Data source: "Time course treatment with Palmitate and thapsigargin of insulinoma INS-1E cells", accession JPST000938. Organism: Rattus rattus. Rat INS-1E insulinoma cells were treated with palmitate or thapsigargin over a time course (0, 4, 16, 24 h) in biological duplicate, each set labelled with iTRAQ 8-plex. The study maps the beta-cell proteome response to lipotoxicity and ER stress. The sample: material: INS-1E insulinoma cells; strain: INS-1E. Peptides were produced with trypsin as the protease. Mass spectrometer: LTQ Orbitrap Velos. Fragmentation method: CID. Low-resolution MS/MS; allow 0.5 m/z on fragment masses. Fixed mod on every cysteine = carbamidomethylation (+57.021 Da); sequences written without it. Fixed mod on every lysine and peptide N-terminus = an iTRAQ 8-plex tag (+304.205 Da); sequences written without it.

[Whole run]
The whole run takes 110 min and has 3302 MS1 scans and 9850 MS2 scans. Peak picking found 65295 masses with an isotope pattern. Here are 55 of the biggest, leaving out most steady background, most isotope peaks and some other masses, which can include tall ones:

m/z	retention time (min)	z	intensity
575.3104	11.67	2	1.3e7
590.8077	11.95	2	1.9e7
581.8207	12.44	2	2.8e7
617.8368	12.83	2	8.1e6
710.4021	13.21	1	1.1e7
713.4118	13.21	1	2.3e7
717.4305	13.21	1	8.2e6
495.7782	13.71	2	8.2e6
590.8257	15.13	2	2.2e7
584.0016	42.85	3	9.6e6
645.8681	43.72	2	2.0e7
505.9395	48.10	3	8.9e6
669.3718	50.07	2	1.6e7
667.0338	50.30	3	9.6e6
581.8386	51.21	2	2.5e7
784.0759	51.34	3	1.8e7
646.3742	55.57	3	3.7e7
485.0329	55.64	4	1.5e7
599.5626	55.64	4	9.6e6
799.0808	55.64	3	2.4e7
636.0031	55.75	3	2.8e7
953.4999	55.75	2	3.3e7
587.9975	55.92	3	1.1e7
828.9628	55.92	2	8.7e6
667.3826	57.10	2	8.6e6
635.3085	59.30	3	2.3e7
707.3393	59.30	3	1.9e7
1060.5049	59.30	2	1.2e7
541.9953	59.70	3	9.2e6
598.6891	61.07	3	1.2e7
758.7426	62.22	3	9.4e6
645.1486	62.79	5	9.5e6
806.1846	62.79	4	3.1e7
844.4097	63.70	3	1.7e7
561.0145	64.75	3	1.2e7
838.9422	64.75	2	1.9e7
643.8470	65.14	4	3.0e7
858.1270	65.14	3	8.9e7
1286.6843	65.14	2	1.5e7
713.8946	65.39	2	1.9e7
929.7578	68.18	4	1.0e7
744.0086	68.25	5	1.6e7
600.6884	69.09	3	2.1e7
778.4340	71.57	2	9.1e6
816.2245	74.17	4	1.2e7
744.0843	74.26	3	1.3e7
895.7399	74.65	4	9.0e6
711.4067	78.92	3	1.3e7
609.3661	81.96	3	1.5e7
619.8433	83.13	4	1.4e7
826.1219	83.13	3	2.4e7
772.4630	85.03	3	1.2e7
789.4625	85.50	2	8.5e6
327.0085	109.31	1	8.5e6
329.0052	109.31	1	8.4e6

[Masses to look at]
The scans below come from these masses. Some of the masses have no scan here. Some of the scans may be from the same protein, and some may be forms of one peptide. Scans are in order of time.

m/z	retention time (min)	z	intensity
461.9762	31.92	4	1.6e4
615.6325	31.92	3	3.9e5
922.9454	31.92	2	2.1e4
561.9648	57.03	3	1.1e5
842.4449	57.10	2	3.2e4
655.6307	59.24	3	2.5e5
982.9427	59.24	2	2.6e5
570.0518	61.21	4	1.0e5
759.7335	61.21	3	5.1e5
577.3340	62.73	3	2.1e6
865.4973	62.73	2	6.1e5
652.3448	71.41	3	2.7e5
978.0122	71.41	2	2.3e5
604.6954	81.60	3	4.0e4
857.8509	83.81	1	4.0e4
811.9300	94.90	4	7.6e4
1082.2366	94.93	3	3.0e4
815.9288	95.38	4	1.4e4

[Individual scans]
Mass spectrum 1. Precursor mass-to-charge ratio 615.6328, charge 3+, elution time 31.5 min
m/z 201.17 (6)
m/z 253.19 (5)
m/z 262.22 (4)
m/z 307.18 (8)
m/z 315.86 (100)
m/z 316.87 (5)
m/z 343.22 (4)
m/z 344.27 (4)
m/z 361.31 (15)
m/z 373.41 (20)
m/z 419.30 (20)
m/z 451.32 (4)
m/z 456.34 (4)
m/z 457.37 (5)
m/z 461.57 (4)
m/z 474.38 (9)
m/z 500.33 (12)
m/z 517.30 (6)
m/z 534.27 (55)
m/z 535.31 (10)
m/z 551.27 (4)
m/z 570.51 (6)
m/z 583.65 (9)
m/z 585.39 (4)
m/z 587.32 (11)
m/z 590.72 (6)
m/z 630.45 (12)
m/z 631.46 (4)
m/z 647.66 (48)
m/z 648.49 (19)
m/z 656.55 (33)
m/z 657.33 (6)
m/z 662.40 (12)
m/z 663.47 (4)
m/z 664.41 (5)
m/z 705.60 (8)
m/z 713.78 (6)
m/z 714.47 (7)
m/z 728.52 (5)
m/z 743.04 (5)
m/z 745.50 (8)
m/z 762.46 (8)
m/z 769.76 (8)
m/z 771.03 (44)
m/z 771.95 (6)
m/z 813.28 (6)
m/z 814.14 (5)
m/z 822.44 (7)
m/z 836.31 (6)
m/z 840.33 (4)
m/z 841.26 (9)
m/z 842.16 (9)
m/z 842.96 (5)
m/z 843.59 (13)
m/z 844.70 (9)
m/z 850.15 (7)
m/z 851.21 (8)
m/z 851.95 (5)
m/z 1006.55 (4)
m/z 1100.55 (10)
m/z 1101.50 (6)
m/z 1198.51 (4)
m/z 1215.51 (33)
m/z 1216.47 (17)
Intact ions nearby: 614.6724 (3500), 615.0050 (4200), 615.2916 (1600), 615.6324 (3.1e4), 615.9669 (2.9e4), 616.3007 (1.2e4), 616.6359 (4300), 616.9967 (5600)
Peptide: NDQCYDDIRVSR, confident
Source protein: Coronin (Coro1c, A6J220, Rattus norvegicus)
Identified fragments: 262.22 [y2]; 315.86 [y5^2]; 343.22 [y3-18]; 361.31 [y3]; 373.41 [y6^2]; 419.30 [b1]; 500.33 [y4-17]; 534.27 [b2]; 535.31 [b2 M+1]; 630.45 [y5]; 631.46 [y5 M+1]; 656.55 [y10^2]; 662.40 [b3]; 663.47 [b3 M+1]; 713.78 [y11^2]; 743.04 [b9^2]; 745.50 [y6]; 822.44 [b4]; 1006.55 [y8-17]; 1100.55 [b6]; 1101.50 [b6 M+1]; 1198.51 [b7-17]; 1215.51 [b7]; 1216.47 [b7 M+1]

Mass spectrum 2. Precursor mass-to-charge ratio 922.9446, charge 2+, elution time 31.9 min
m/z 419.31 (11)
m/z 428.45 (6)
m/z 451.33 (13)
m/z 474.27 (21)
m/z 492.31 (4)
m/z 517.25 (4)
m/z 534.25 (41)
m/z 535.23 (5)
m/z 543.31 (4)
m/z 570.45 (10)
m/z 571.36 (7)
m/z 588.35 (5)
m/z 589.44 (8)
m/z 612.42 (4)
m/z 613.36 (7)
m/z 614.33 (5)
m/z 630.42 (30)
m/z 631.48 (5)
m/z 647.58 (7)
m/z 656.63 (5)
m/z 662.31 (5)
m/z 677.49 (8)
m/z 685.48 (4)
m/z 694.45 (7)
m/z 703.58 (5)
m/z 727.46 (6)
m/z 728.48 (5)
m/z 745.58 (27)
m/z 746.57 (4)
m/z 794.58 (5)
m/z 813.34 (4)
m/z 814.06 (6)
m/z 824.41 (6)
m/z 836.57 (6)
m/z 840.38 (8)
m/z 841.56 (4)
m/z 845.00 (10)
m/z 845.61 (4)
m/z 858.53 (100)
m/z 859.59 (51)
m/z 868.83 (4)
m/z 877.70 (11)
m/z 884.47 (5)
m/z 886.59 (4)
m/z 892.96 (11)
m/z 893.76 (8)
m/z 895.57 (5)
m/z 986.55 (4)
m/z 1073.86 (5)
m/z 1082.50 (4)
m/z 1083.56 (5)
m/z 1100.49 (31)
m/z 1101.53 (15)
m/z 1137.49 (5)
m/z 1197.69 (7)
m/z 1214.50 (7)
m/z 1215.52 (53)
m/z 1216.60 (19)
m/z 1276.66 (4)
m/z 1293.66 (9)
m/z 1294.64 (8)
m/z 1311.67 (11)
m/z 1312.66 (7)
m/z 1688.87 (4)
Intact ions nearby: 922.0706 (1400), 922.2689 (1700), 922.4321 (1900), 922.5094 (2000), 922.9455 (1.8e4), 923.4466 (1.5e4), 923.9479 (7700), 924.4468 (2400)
Same neutral mass as scan 1, at another charge and at about the same time. Shared peaks include scan 1's b1, b2, b3, b6, b7, y5 and y6.
Peptide: NDQCYDDIRVSR, confident
Source protein: Coronin (Coro1c, A6J220, Rattus norvegicus)
Identified fragments: 419.31 [b1]; 534.25 [b2]; 535.23 [b2 M+1]; 612.42 [y5-18]; 613.36 [y5-17]; 630.42 [y5]; 631.48 [y5 M+1]; 662.31 [b3]; 727.46 [y6-18]; 745.58 [y6]; 746.57 [y6 M+1]; 1082.50 [b6-18]; 1083.56 [b6-17]; 1100.49 [b6]; 1101.53 [b6 M+1]; 1215.52 [b7]; 1216.60 [b7 M+1]; 1293.66 [y10-18]; 1311.67 [y10]; 1312.66 [y10 M+1]

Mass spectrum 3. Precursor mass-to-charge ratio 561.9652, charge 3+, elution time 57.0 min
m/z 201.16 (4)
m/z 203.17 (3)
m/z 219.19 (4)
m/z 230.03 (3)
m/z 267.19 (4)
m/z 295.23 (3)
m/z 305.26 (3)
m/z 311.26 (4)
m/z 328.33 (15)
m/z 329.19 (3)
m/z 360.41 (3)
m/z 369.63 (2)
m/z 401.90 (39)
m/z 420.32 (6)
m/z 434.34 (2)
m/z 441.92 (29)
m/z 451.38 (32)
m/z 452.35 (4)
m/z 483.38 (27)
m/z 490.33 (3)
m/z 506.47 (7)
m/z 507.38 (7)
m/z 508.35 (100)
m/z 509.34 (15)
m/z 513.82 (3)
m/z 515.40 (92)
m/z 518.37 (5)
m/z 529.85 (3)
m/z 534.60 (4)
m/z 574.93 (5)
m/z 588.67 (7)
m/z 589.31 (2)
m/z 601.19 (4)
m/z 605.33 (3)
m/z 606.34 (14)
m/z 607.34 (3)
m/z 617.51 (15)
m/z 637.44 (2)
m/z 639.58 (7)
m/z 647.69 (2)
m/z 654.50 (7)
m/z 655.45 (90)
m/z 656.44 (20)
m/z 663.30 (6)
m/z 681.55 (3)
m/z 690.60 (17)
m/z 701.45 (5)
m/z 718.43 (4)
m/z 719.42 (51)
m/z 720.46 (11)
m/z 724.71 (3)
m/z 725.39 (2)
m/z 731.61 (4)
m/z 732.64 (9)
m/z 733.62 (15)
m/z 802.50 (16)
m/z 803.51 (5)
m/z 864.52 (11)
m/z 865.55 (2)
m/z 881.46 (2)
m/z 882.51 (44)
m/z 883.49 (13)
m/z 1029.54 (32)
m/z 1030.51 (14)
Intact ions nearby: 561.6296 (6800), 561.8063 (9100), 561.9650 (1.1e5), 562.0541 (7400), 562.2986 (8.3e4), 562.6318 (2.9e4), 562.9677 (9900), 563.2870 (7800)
Peptide: DGELYM[Oxidation]FGK, confident
Source protein: RCR-type E3 ubiquitin transferase (Mycbp2, A0A8I6A2N3, Rattus norvegicus)
Identified fragments: 328.33 [y3^2]; 360.41 [b4^2]; 401.90 [y4^2]; 420.32 [b1]; 434.34 [y1-17]; 441.92 [b5^2]; 451.38 [y1]; 452.35 [y1 M+1]; 483.38 [y5^2]; 490.33 [y2-18]; 508.35 [y2]; 509.34 [y2 M+1]; 515.40 [b6^2]; 606.34 [b3]; 607.34 [b3 M+1]; 617.51 [b8^2]; 637.44 [y3-18]; 655.45 [y3]; 656.44 [y3 M+1]; 701.45 [b4-18]; 719.42 [b4]; 720.46 [b4 M+1]; 802.50 [y4]; 803.51 [y4 M+1]; 864.52 [b5-18]; 865.55 [b5-18 M+1]; 882.51 [b5]; 883.49 [b5 M+1]; 1029.54 [b6]; 1030.51 [b6 M+1]

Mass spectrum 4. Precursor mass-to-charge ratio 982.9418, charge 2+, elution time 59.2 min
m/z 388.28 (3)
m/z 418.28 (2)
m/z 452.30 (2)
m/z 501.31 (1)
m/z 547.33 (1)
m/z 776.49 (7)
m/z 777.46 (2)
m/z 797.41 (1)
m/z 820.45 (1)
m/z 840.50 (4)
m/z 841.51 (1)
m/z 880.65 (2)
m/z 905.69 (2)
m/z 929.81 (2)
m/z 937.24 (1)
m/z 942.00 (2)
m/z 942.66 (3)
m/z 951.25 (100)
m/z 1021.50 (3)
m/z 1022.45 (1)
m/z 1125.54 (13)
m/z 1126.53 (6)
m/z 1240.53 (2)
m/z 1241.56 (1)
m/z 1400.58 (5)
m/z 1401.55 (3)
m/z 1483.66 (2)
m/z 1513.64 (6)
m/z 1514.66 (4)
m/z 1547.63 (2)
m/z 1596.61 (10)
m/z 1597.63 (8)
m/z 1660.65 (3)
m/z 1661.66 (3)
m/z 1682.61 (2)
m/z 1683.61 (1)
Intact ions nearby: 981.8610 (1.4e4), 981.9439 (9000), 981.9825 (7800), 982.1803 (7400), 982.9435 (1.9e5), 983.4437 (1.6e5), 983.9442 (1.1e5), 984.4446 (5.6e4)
Peptide: M[Oxidation]LCDSW[Dioxidation]CIEAATR, possible
Source protein: Very long-chain specific acyl-CoA dehydrogenase, mitochondrial (Acadvl, P45953, Rattus norvegicus), if the peptide is right
Identified fragments: 418.28 [y4]; 452.30 [b1]; 840.50 [b4]; 841.51 [b4 M+1]; 1021.50 [y8-17]; 1022.45 [y8-17 M+1]; 1125.54 [y9]; 1126.53 [y9 M+1]; 1240.53 [y10]; 1241.56 [y10 M+1]; 1513.64 [y12]; 1514.66 [y12 M+1]; 1547.63 [b9]

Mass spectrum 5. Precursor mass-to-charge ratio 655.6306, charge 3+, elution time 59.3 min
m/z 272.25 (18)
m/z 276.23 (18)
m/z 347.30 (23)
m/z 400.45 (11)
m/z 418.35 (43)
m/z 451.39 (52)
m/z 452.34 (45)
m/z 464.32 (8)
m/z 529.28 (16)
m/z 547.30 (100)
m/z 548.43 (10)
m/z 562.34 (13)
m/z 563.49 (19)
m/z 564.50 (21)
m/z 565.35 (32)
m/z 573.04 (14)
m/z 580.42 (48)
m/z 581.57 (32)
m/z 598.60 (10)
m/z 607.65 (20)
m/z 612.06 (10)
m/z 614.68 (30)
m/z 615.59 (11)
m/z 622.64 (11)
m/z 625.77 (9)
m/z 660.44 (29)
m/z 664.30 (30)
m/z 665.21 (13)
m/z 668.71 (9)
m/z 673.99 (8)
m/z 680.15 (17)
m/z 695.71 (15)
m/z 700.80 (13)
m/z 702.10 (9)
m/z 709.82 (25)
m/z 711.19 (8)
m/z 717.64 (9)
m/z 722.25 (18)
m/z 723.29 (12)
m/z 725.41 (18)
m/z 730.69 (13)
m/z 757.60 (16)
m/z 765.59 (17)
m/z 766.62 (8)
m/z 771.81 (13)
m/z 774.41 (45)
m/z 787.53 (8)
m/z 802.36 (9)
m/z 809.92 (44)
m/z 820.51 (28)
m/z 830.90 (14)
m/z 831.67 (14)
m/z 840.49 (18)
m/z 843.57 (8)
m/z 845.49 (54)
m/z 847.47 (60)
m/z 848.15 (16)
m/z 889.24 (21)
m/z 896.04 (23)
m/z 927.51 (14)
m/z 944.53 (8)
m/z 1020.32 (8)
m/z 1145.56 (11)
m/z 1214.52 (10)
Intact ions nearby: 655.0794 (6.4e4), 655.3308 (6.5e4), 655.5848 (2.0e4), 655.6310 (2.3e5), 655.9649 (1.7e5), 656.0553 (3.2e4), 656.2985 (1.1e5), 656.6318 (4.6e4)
Peptide: M[Oxidation]LCDSW[Dioxidation]CIEAATR, probable
Source protein: Very long-chain specific acyl-CoA dehydrogenase, mitochondrial (Acadvl, P45953, Rattus norvegicus)
Identified fragments: 276.23 [y2]; 347.30 [y3]; 418.35 [y4]; 547.30 [y5]; 548.43 [y5 M+1]; 563.49 [y9^2]; 564.50 [b6-18^2]; 565.35 [b2]; 660.44 [y6]; 700.80 [y11^2 or b8-18^2]; 709.82 [b8^2]; 725.41 [b3]; 757.60 [y12^2]; 765.59 [b9-18^2]; 774.41 [b9^2]; 809.92 [b10^2]; 820.51 [y7]; 840.49 [b4]; 845.49 [b11^2]; 896.04 [b12^2]; 927.51 [b5]; 1145.56 [b6]

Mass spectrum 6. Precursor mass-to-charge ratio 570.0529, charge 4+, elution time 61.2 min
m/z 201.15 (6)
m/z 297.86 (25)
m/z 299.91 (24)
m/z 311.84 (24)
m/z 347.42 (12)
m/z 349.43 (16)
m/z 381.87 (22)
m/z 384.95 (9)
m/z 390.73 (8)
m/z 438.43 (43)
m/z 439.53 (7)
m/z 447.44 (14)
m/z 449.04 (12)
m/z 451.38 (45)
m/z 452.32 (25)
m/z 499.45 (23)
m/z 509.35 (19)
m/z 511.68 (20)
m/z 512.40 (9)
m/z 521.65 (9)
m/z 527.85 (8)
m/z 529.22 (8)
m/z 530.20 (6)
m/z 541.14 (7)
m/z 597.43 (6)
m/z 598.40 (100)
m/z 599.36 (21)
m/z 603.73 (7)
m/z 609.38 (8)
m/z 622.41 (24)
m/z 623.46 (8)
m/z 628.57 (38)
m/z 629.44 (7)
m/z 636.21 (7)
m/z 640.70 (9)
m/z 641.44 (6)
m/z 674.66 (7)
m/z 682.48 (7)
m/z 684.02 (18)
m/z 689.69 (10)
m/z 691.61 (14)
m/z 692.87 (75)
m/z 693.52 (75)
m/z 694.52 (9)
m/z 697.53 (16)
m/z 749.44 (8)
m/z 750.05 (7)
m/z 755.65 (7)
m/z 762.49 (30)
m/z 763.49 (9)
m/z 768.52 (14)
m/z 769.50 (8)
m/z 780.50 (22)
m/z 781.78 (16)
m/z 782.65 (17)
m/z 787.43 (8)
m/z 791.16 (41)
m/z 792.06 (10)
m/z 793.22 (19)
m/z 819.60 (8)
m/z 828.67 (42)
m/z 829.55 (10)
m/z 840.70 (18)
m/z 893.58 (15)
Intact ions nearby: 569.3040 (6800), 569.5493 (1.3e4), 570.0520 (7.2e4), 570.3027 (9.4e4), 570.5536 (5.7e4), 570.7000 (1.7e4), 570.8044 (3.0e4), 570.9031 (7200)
Peptide: M[Oxidation]GIASIEEETQAVM[Oxidation]K, confident
Source protein: RCR-type E3 ubiquitin transferase (Mycbp2, A0A8I6A2N3, Rattus norvegicus)
Identified fragments: 299.91 [y2^2]; 349.43 [y3^2]; 384.95 [y4^2]; 449.04 [y5^2]; 451.38 [y1]; 499.45 [y6^2]; 509.35 [b2]; 598.40 [y2]; 599.36 [y2 M+1]; 622.41 [b3]; 623.46 [b3 M+1]; 628.57 [y8^2]; 682.48 [b10-18^2]; 691.61 [b10^2]; 692.87 [y9^2]; 697.53 [y3]; 749.44 [y10^2]; 755.65 [b11^2]; 762.49 [b5-18]; 763.49 [b5-18 M+1]; 768.52 [y4]; 769.50 [y4 M+1]; 780.50 [b5]; 791.16 [b12^2]; 793.22 [y11^2]; 828.67 [y12^2]; 840.70 [b13^2]; 893.58 [b6]

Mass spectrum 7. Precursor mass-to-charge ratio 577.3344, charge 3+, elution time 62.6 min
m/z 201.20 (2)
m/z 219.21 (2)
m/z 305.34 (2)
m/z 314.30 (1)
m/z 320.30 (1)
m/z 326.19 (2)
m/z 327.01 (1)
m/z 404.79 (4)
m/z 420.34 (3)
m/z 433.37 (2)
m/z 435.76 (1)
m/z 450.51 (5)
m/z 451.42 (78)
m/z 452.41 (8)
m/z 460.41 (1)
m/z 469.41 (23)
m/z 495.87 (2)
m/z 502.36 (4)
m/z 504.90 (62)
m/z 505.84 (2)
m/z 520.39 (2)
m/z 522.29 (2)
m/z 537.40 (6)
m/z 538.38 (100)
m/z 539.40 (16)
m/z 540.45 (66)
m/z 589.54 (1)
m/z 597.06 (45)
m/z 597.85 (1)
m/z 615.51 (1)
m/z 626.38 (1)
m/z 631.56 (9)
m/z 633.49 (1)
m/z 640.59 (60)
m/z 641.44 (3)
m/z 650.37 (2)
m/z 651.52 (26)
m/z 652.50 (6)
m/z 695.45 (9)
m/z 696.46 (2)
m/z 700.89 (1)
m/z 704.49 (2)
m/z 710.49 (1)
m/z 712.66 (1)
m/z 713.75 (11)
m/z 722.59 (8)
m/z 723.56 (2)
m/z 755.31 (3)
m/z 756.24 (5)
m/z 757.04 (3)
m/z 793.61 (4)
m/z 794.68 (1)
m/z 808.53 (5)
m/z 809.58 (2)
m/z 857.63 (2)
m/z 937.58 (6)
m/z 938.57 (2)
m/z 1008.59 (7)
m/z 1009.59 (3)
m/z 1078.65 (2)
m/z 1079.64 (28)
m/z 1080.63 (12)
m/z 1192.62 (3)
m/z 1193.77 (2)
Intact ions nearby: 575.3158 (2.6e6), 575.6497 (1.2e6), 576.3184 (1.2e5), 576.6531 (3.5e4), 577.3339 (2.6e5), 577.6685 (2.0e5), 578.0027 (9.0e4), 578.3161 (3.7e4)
Peptide: DFQIEAAISK, confident
Source protein: Very long-chain specific acyl-CoA dehydrogenase, mitochondrial (Acadvl, P45953, Rattus norvegicus)
Identified fragments: 420.34 [b1]; 451.42 [y1]; 452.41 [y1 M+1]; 469.41 [b5^2]; 504.90 [b6^2]; 520.39 [y2-18]; 538.38 [y2]; 540.45 [b7^2]; 597.06 [b8^2]; 631.56 [b9-18^2]; 640.59 [b9^2]; 651.52 [y3]; 652.50 [y3 M+1]; 695.45 [b3]; 696.46 [b3 M+1]; 722.59 [y4]; 723.56 [y4 M+1]; 793.61 [y5]; 794.68 [y5 M+1]; 808.53 [b4]; 809.58 [b4 M+1]; 937.58 [b5]; 938.57 [b5 M+1]; 1008.59 [b6]; 1009.59 [b6 M+1]; 1079.64 [b7]; 1080.63 [b7 M+1]; 1192.62 [b8]; 1193.77 [b8 M+1]

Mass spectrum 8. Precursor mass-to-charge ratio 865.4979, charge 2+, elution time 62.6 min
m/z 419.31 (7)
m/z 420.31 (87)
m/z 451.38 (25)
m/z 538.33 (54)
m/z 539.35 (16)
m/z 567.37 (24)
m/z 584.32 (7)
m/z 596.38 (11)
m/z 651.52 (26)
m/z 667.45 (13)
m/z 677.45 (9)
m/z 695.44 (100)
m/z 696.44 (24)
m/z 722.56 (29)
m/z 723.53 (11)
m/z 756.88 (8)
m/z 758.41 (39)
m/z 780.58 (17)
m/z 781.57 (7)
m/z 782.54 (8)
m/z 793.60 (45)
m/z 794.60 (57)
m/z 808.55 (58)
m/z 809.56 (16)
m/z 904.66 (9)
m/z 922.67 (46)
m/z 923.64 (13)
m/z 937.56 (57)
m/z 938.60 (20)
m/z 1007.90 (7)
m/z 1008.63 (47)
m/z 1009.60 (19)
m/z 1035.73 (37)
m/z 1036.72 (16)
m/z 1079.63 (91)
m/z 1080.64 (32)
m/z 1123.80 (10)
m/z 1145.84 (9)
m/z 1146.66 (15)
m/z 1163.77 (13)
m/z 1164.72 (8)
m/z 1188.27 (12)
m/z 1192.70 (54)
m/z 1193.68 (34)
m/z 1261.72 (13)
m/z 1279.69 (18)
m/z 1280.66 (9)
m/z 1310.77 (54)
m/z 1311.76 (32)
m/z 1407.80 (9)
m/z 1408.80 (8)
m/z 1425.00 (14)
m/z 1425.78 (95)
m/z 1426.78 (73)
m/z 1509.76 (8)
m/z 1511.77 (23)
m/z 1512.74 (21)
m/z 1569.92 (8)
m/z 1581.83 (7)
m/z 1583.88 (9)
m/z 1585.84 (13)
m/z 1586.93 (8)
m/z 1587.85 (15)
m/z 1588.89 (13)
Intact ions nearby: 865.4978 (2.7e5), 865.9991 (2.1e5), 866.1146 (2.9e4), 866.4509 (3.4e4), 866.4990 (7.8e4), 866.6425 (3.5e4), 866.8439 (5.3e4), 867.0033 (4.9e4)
The same neutral mass as scan 7, in a different charge state and at about the same time. Recurring here: scan 7's b6, b7, b8, y1, y2, y3, y4 and y5.
Peptide: DFQIEAAISK, confident
Source protein: Very long-chain specific acyl-CoA dehydrogenase, mitochondrial (Acadvl, P45953, Rattus norvegicus)
Identified fragments: 420.31 [b1]; 451.38 [y1]; 538.33 [y2]; 567.37 [b2]; 651.52 [y3]; 667.45 [a3]; 677.45 [b3-18]; 695.44 [b3]; 696.44 [b3 M+1]; 722.56 [y4]; 723.53 [y4 M+1]; 780.58 [a4]; 793.60 [y5]; 808.55 [b4]; 809.56 [b4 M+1]; 904.66 [y6-18]; 922.67 [y6]; 923.64 [y6 M+1]; 937.56 [b5]; 938.60 [b5 M+1]; 1008.63 [b6]; 1009.60 [b6 M+1]; 1035.73 [y7]; 1036.72 [y7 M+1]; 1079.63 [b7]; 1080.64 [b7 M+1]; 1145.84 [y8-18]; 1146.66 [y8-17]; 1163.77 [y8]; 1192.70 [b8]; 1193.68 [b8 M+1]; 1261.72 [b9-18]; 1279.69 [b9]; 1280.66 [b9 M+1]; 1310.77 [y9]; 1311.76 [y9 M+1]

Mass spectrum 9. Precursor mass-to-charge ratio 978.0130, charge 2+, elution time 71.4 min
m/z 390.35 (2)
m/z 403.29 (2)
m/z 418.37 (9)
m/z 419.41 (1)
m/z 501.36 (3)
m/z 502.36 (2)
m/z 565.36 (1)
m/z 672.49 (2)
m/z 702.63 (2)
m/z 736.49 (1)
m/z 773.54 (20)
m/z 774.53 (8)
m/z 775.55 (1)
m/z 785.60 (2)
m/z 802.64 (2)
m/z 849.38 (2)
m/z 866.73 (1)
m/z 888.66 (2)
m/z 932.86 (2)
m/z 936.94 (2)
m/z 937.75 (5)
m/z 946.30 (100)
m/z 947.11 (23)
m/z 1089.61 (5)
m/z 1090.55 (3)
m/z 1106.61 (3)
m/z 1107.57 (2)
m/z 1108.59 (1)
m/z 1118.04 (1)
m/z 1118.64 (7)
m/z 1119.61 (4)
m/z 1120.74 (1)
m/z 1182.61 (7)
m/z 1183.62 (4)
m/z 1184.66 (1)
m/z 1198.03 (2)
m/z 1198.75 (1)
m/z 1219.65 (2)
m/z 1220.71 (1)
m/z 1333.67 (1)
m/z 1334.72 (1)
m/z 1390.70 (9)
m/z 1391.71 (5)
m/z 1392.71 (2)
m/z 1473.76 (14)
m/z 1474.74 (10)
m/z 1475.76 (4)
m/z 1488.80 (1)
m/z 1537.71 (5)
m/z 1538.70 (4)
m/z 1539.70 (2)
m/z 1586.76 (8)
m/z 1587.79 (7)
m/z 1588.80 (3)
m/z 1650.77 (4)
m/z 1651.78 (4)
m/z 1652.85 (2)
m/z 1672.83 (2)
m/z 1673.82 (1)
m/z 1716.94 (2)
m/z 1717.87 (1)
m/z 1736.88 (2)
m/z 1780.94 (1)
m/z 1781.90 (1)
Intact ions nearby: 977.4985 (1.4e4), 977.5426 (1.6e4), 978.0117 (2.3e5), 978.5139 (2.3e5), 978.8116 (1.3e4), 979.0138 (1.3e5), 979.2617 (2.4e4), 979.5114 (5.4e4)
Peptide: IM[Oxidation]GNIW[Dioxidation]DASLVVER, probable
Source protein: Nuclear pore complex protein Nup155 (Nup155, P37199, Rattus norvegicus)
Identified fragments: 390.35 [a1]; 403.29 [y3]; 418.37 [b1]; 419.41 [b1 M+1]; 773.54 [y7]; 774.53 [y7 M+1]; 849.38 [b5]; 888.66 [y8]; 1089.61 [y9-17]; 1090.55 [y9-17 M+1]; 1106.61 [y9]; 1107.57 [y9 M+1]; 1182.61 [b7]; 1183.62 [b7 M+1]; 1390.70 [y12]; 1391.71 [y12 M+1]; 1537.71 [y13]; 1538.70 [y13 M+1]; 1780.94 [b13]; 1781.90 [b13 M+1]

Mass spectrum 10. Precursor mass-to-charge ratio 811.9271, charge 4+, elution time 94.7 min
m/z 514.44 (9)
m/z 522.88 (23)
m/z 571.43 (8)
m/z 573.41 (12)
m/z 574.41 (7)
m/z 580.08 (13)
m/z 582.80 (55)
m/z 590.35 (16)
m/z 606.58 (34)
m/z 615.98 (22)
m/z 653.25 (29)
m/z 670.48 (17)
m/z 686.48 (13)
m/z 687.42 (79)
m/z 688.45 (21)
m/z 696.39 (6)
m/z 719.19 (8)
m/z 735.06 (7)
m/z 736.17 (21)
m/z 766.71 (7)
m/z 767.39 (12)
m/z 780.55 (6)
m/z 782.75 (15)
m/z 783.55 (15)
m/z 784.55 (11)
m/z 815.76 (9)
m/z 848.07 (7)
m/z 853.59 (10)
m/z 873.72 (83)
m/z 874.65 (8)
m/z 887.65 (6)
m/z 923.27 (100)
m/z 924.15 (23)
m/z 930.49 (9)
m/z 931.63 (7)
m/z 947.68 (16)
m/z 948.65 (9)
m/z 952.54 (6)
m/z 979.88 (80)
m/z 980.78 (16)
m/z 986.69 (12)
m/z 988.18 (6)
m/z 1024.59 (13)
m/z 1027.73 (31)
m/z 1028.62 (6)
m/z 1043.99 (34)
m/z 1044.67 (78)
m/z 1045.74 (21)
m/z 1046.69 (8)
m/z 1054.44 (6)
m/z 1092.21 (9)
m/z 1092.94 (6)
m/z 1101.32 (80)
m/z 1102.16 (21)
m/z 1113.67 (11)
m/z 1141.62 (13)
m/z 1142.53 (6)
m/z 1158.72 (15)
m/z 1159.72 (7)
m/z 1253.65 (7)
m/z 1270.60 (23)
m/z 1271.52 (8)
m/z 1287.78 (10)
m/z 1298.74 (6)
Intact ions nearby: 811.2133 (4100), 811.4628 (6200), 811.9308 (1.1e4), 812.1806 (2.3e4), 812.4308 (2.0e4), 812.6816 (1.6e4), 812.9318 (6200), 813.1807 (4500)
Peptide: LGDPAEYAHLVQM[Oxidation]VIENPFLNGEVIR, confident
Source protein: 3-hydroxyacyl-CoA dehydrogenase type-2 (Hsd17b10, O70351, Rattus norvegicus)
Identified fragments: 522.88 [y9^2]; 573.41 [y5]; 580.08 [y10^2]; 590.35 [b3]; 686.48 [b10^2]; 687.42 [y6 or b4]; 736.17 [b11^2]; 873.72 [b13^2]; 887.65 [b6]; 923.27 [b14^2]; 947.68 [y8]; 948.65 [y8 M+1]; 979.88 [b15^2]; 1043.99 [b16^2]; 1044.67 [y9]; 1045.74 [y9 M+1]; 1092.21 [b17-18^2]; 1101.32 [b17^2]; 1141.62 [y10-17]; 1142.53 [y10-17 M+1]; 1158.72 [y10]; 1159.72 [y10 M+1]; 1287.78 [y11]

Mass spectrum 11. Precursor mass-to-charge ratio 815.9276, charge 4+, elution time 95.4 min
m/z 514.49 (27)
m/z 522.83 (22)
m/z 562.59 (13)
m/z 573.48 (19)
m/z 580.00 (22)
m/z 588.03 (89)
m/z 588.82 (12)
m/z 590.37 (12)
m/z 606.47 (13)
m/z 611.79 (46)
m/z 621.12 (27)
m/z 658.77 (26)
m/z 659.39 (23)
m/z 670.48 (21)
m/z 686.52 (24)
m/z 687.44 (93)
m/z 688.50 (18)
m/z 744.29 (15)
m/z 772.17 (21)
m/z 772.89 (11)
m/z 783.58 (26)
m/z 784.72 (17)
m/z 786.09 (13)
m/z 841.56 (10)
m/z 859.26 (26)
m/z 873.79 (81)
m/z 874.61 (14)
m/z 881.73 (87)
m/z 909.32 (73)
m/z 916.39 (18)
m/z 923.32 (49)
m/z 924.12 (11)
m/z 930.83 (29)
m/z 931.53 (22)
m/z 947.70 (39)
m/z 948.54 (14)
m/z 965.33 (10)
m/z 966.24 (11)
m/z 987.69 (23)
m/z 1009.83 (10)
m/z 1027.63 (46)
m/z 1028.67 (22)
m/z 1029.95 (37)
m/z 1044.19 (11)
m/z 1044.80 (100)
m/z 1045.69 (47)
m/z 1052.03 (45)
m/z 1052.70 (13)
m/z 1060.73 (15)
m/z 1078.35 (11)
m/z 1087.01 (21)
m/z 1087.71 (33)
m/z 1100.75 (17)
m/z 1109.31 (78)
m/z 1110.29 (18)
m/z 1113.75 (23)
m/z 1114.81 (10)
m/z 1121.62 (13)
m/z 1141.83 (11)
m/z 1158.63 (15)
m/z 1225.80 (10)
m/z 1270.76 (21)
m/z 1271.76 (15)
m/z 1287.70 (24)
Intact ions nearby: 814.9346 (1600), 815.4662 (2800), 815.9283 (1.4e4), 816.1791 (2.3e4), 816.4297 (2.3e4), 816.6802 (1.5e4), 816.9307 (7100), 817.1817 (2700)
Peptide: LGDPAEYAHLVQM[Dioxidation]VIENPFLNGEVIR, possible
Source protein: 3-hydroxyacyl-CoA dehydrogenase type-2 (Hsd17b10, O70351, Rattus norvegicus), if the peptide is right
Identified fragments: 522.83 [y9^2]; 573.48 [y5]; 580.00 [y10^2]; 590.37 [b3]; 686.52 [b10^2]; 687.44 [y6 or b4]; 881.73 [b13^2]; 947.70 [y8]; 948.54 [y8 M+1]; 987.69 [b15^2]; 1027.63 [y9-17]; 1028.67 [y9-17 M+1]; 1044.80 [y9]; 1045.69 [y9 M+1]; 1052.03 [b16^2]; 1109.31 [b17^2]; 1121.62 [b8]; 1158.63 [y10]

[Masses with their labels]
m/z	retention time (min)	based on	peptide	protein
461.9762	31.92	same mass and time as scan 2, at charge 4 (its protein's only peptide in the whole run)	NDQCYDDIRVSR	Coro1c (rests on one peptide)
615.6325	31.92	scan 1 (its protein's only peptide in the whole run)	NDQCYDDIRVSR	Coro1c (rests on one peptide)
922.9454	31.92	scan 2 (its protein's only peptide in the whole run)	NDQCYDDIRVSR	Coro1c (rests on one peptide)
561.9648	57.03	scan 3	DGELYM[Oxidation]FGK	Mycbp2
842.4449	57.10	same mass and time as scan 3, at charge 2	DGELYM[Oxidation]FGK	Mycbp2
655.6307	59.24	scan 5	M[Oxidation]LCDSW[Dioxidation]CIEAATR	Acadvl
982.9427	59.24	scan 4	M[Oxidation]LCDSW[Dioxidation]CIEAATR (only a guess)	Acadvl, if the peptide is right
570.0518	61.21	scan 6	M[Oxidation]GIASIEEETQAVM[Oxidation]K	Mycbp2
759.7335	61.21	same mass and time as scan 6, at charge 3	M[Oxidation]GIASIEEETQAVM[Oxidation]K	Mycbp2
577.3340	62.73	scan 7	DFQIEAAISK	Acadvl
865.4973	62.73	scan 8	DFQIEAAISK	Acadvl
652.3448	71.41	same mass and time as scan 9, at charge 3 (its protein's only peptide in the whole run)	IM[Oxidation]GNIW[Dioxidation]DASLVVER	Nup155 (rests on one peptide)
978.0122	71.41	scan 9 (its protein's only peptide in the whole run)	IM[Oxidation]GNIW[Dioxidation]DASLVVER	Nup155 (rests on one peptide)
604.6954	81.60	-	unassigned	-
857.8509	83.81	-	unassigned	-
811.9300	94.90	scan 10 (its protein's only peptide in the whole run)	LGDPAEYAHLVQM[Oxidation]VIENPFLNGEVIR	Hsd17b10 (rests on one peptide)
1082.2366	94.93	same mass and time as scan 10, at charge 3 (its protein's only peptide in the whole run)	LGDPAEYAHLVQM[Oxidation]VIENPFLNGEVIR	Hsd17b10 (rests on one peptide)
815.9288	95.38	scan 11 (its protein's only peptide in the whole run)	LGDPAEYAHLVQM[Dioxidation]VIENPFLNGEVIR (only a guess)	Hsd17b10, if the peptide is right (rests on one peptide)

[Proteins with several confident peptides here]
- Scans 3 and 6: 2 peptides of RCR-type E3 ubiquitin transferase (Mycbp2, A0A8I6A2N3, Rattus norvegicus). These scans cover residues 772-780 and 1326-1340 of its 4865 residues.
- Scans 5, 7 and 8: 2 peptides of Very long-chain specific acyl-CoA dehydrogenase, mitochondrial (Acadvl, P45953, Rattus norvegicus). These scans cover residues 410-419 and 601-613 of its 655 residues. Scan 4 may belong here too.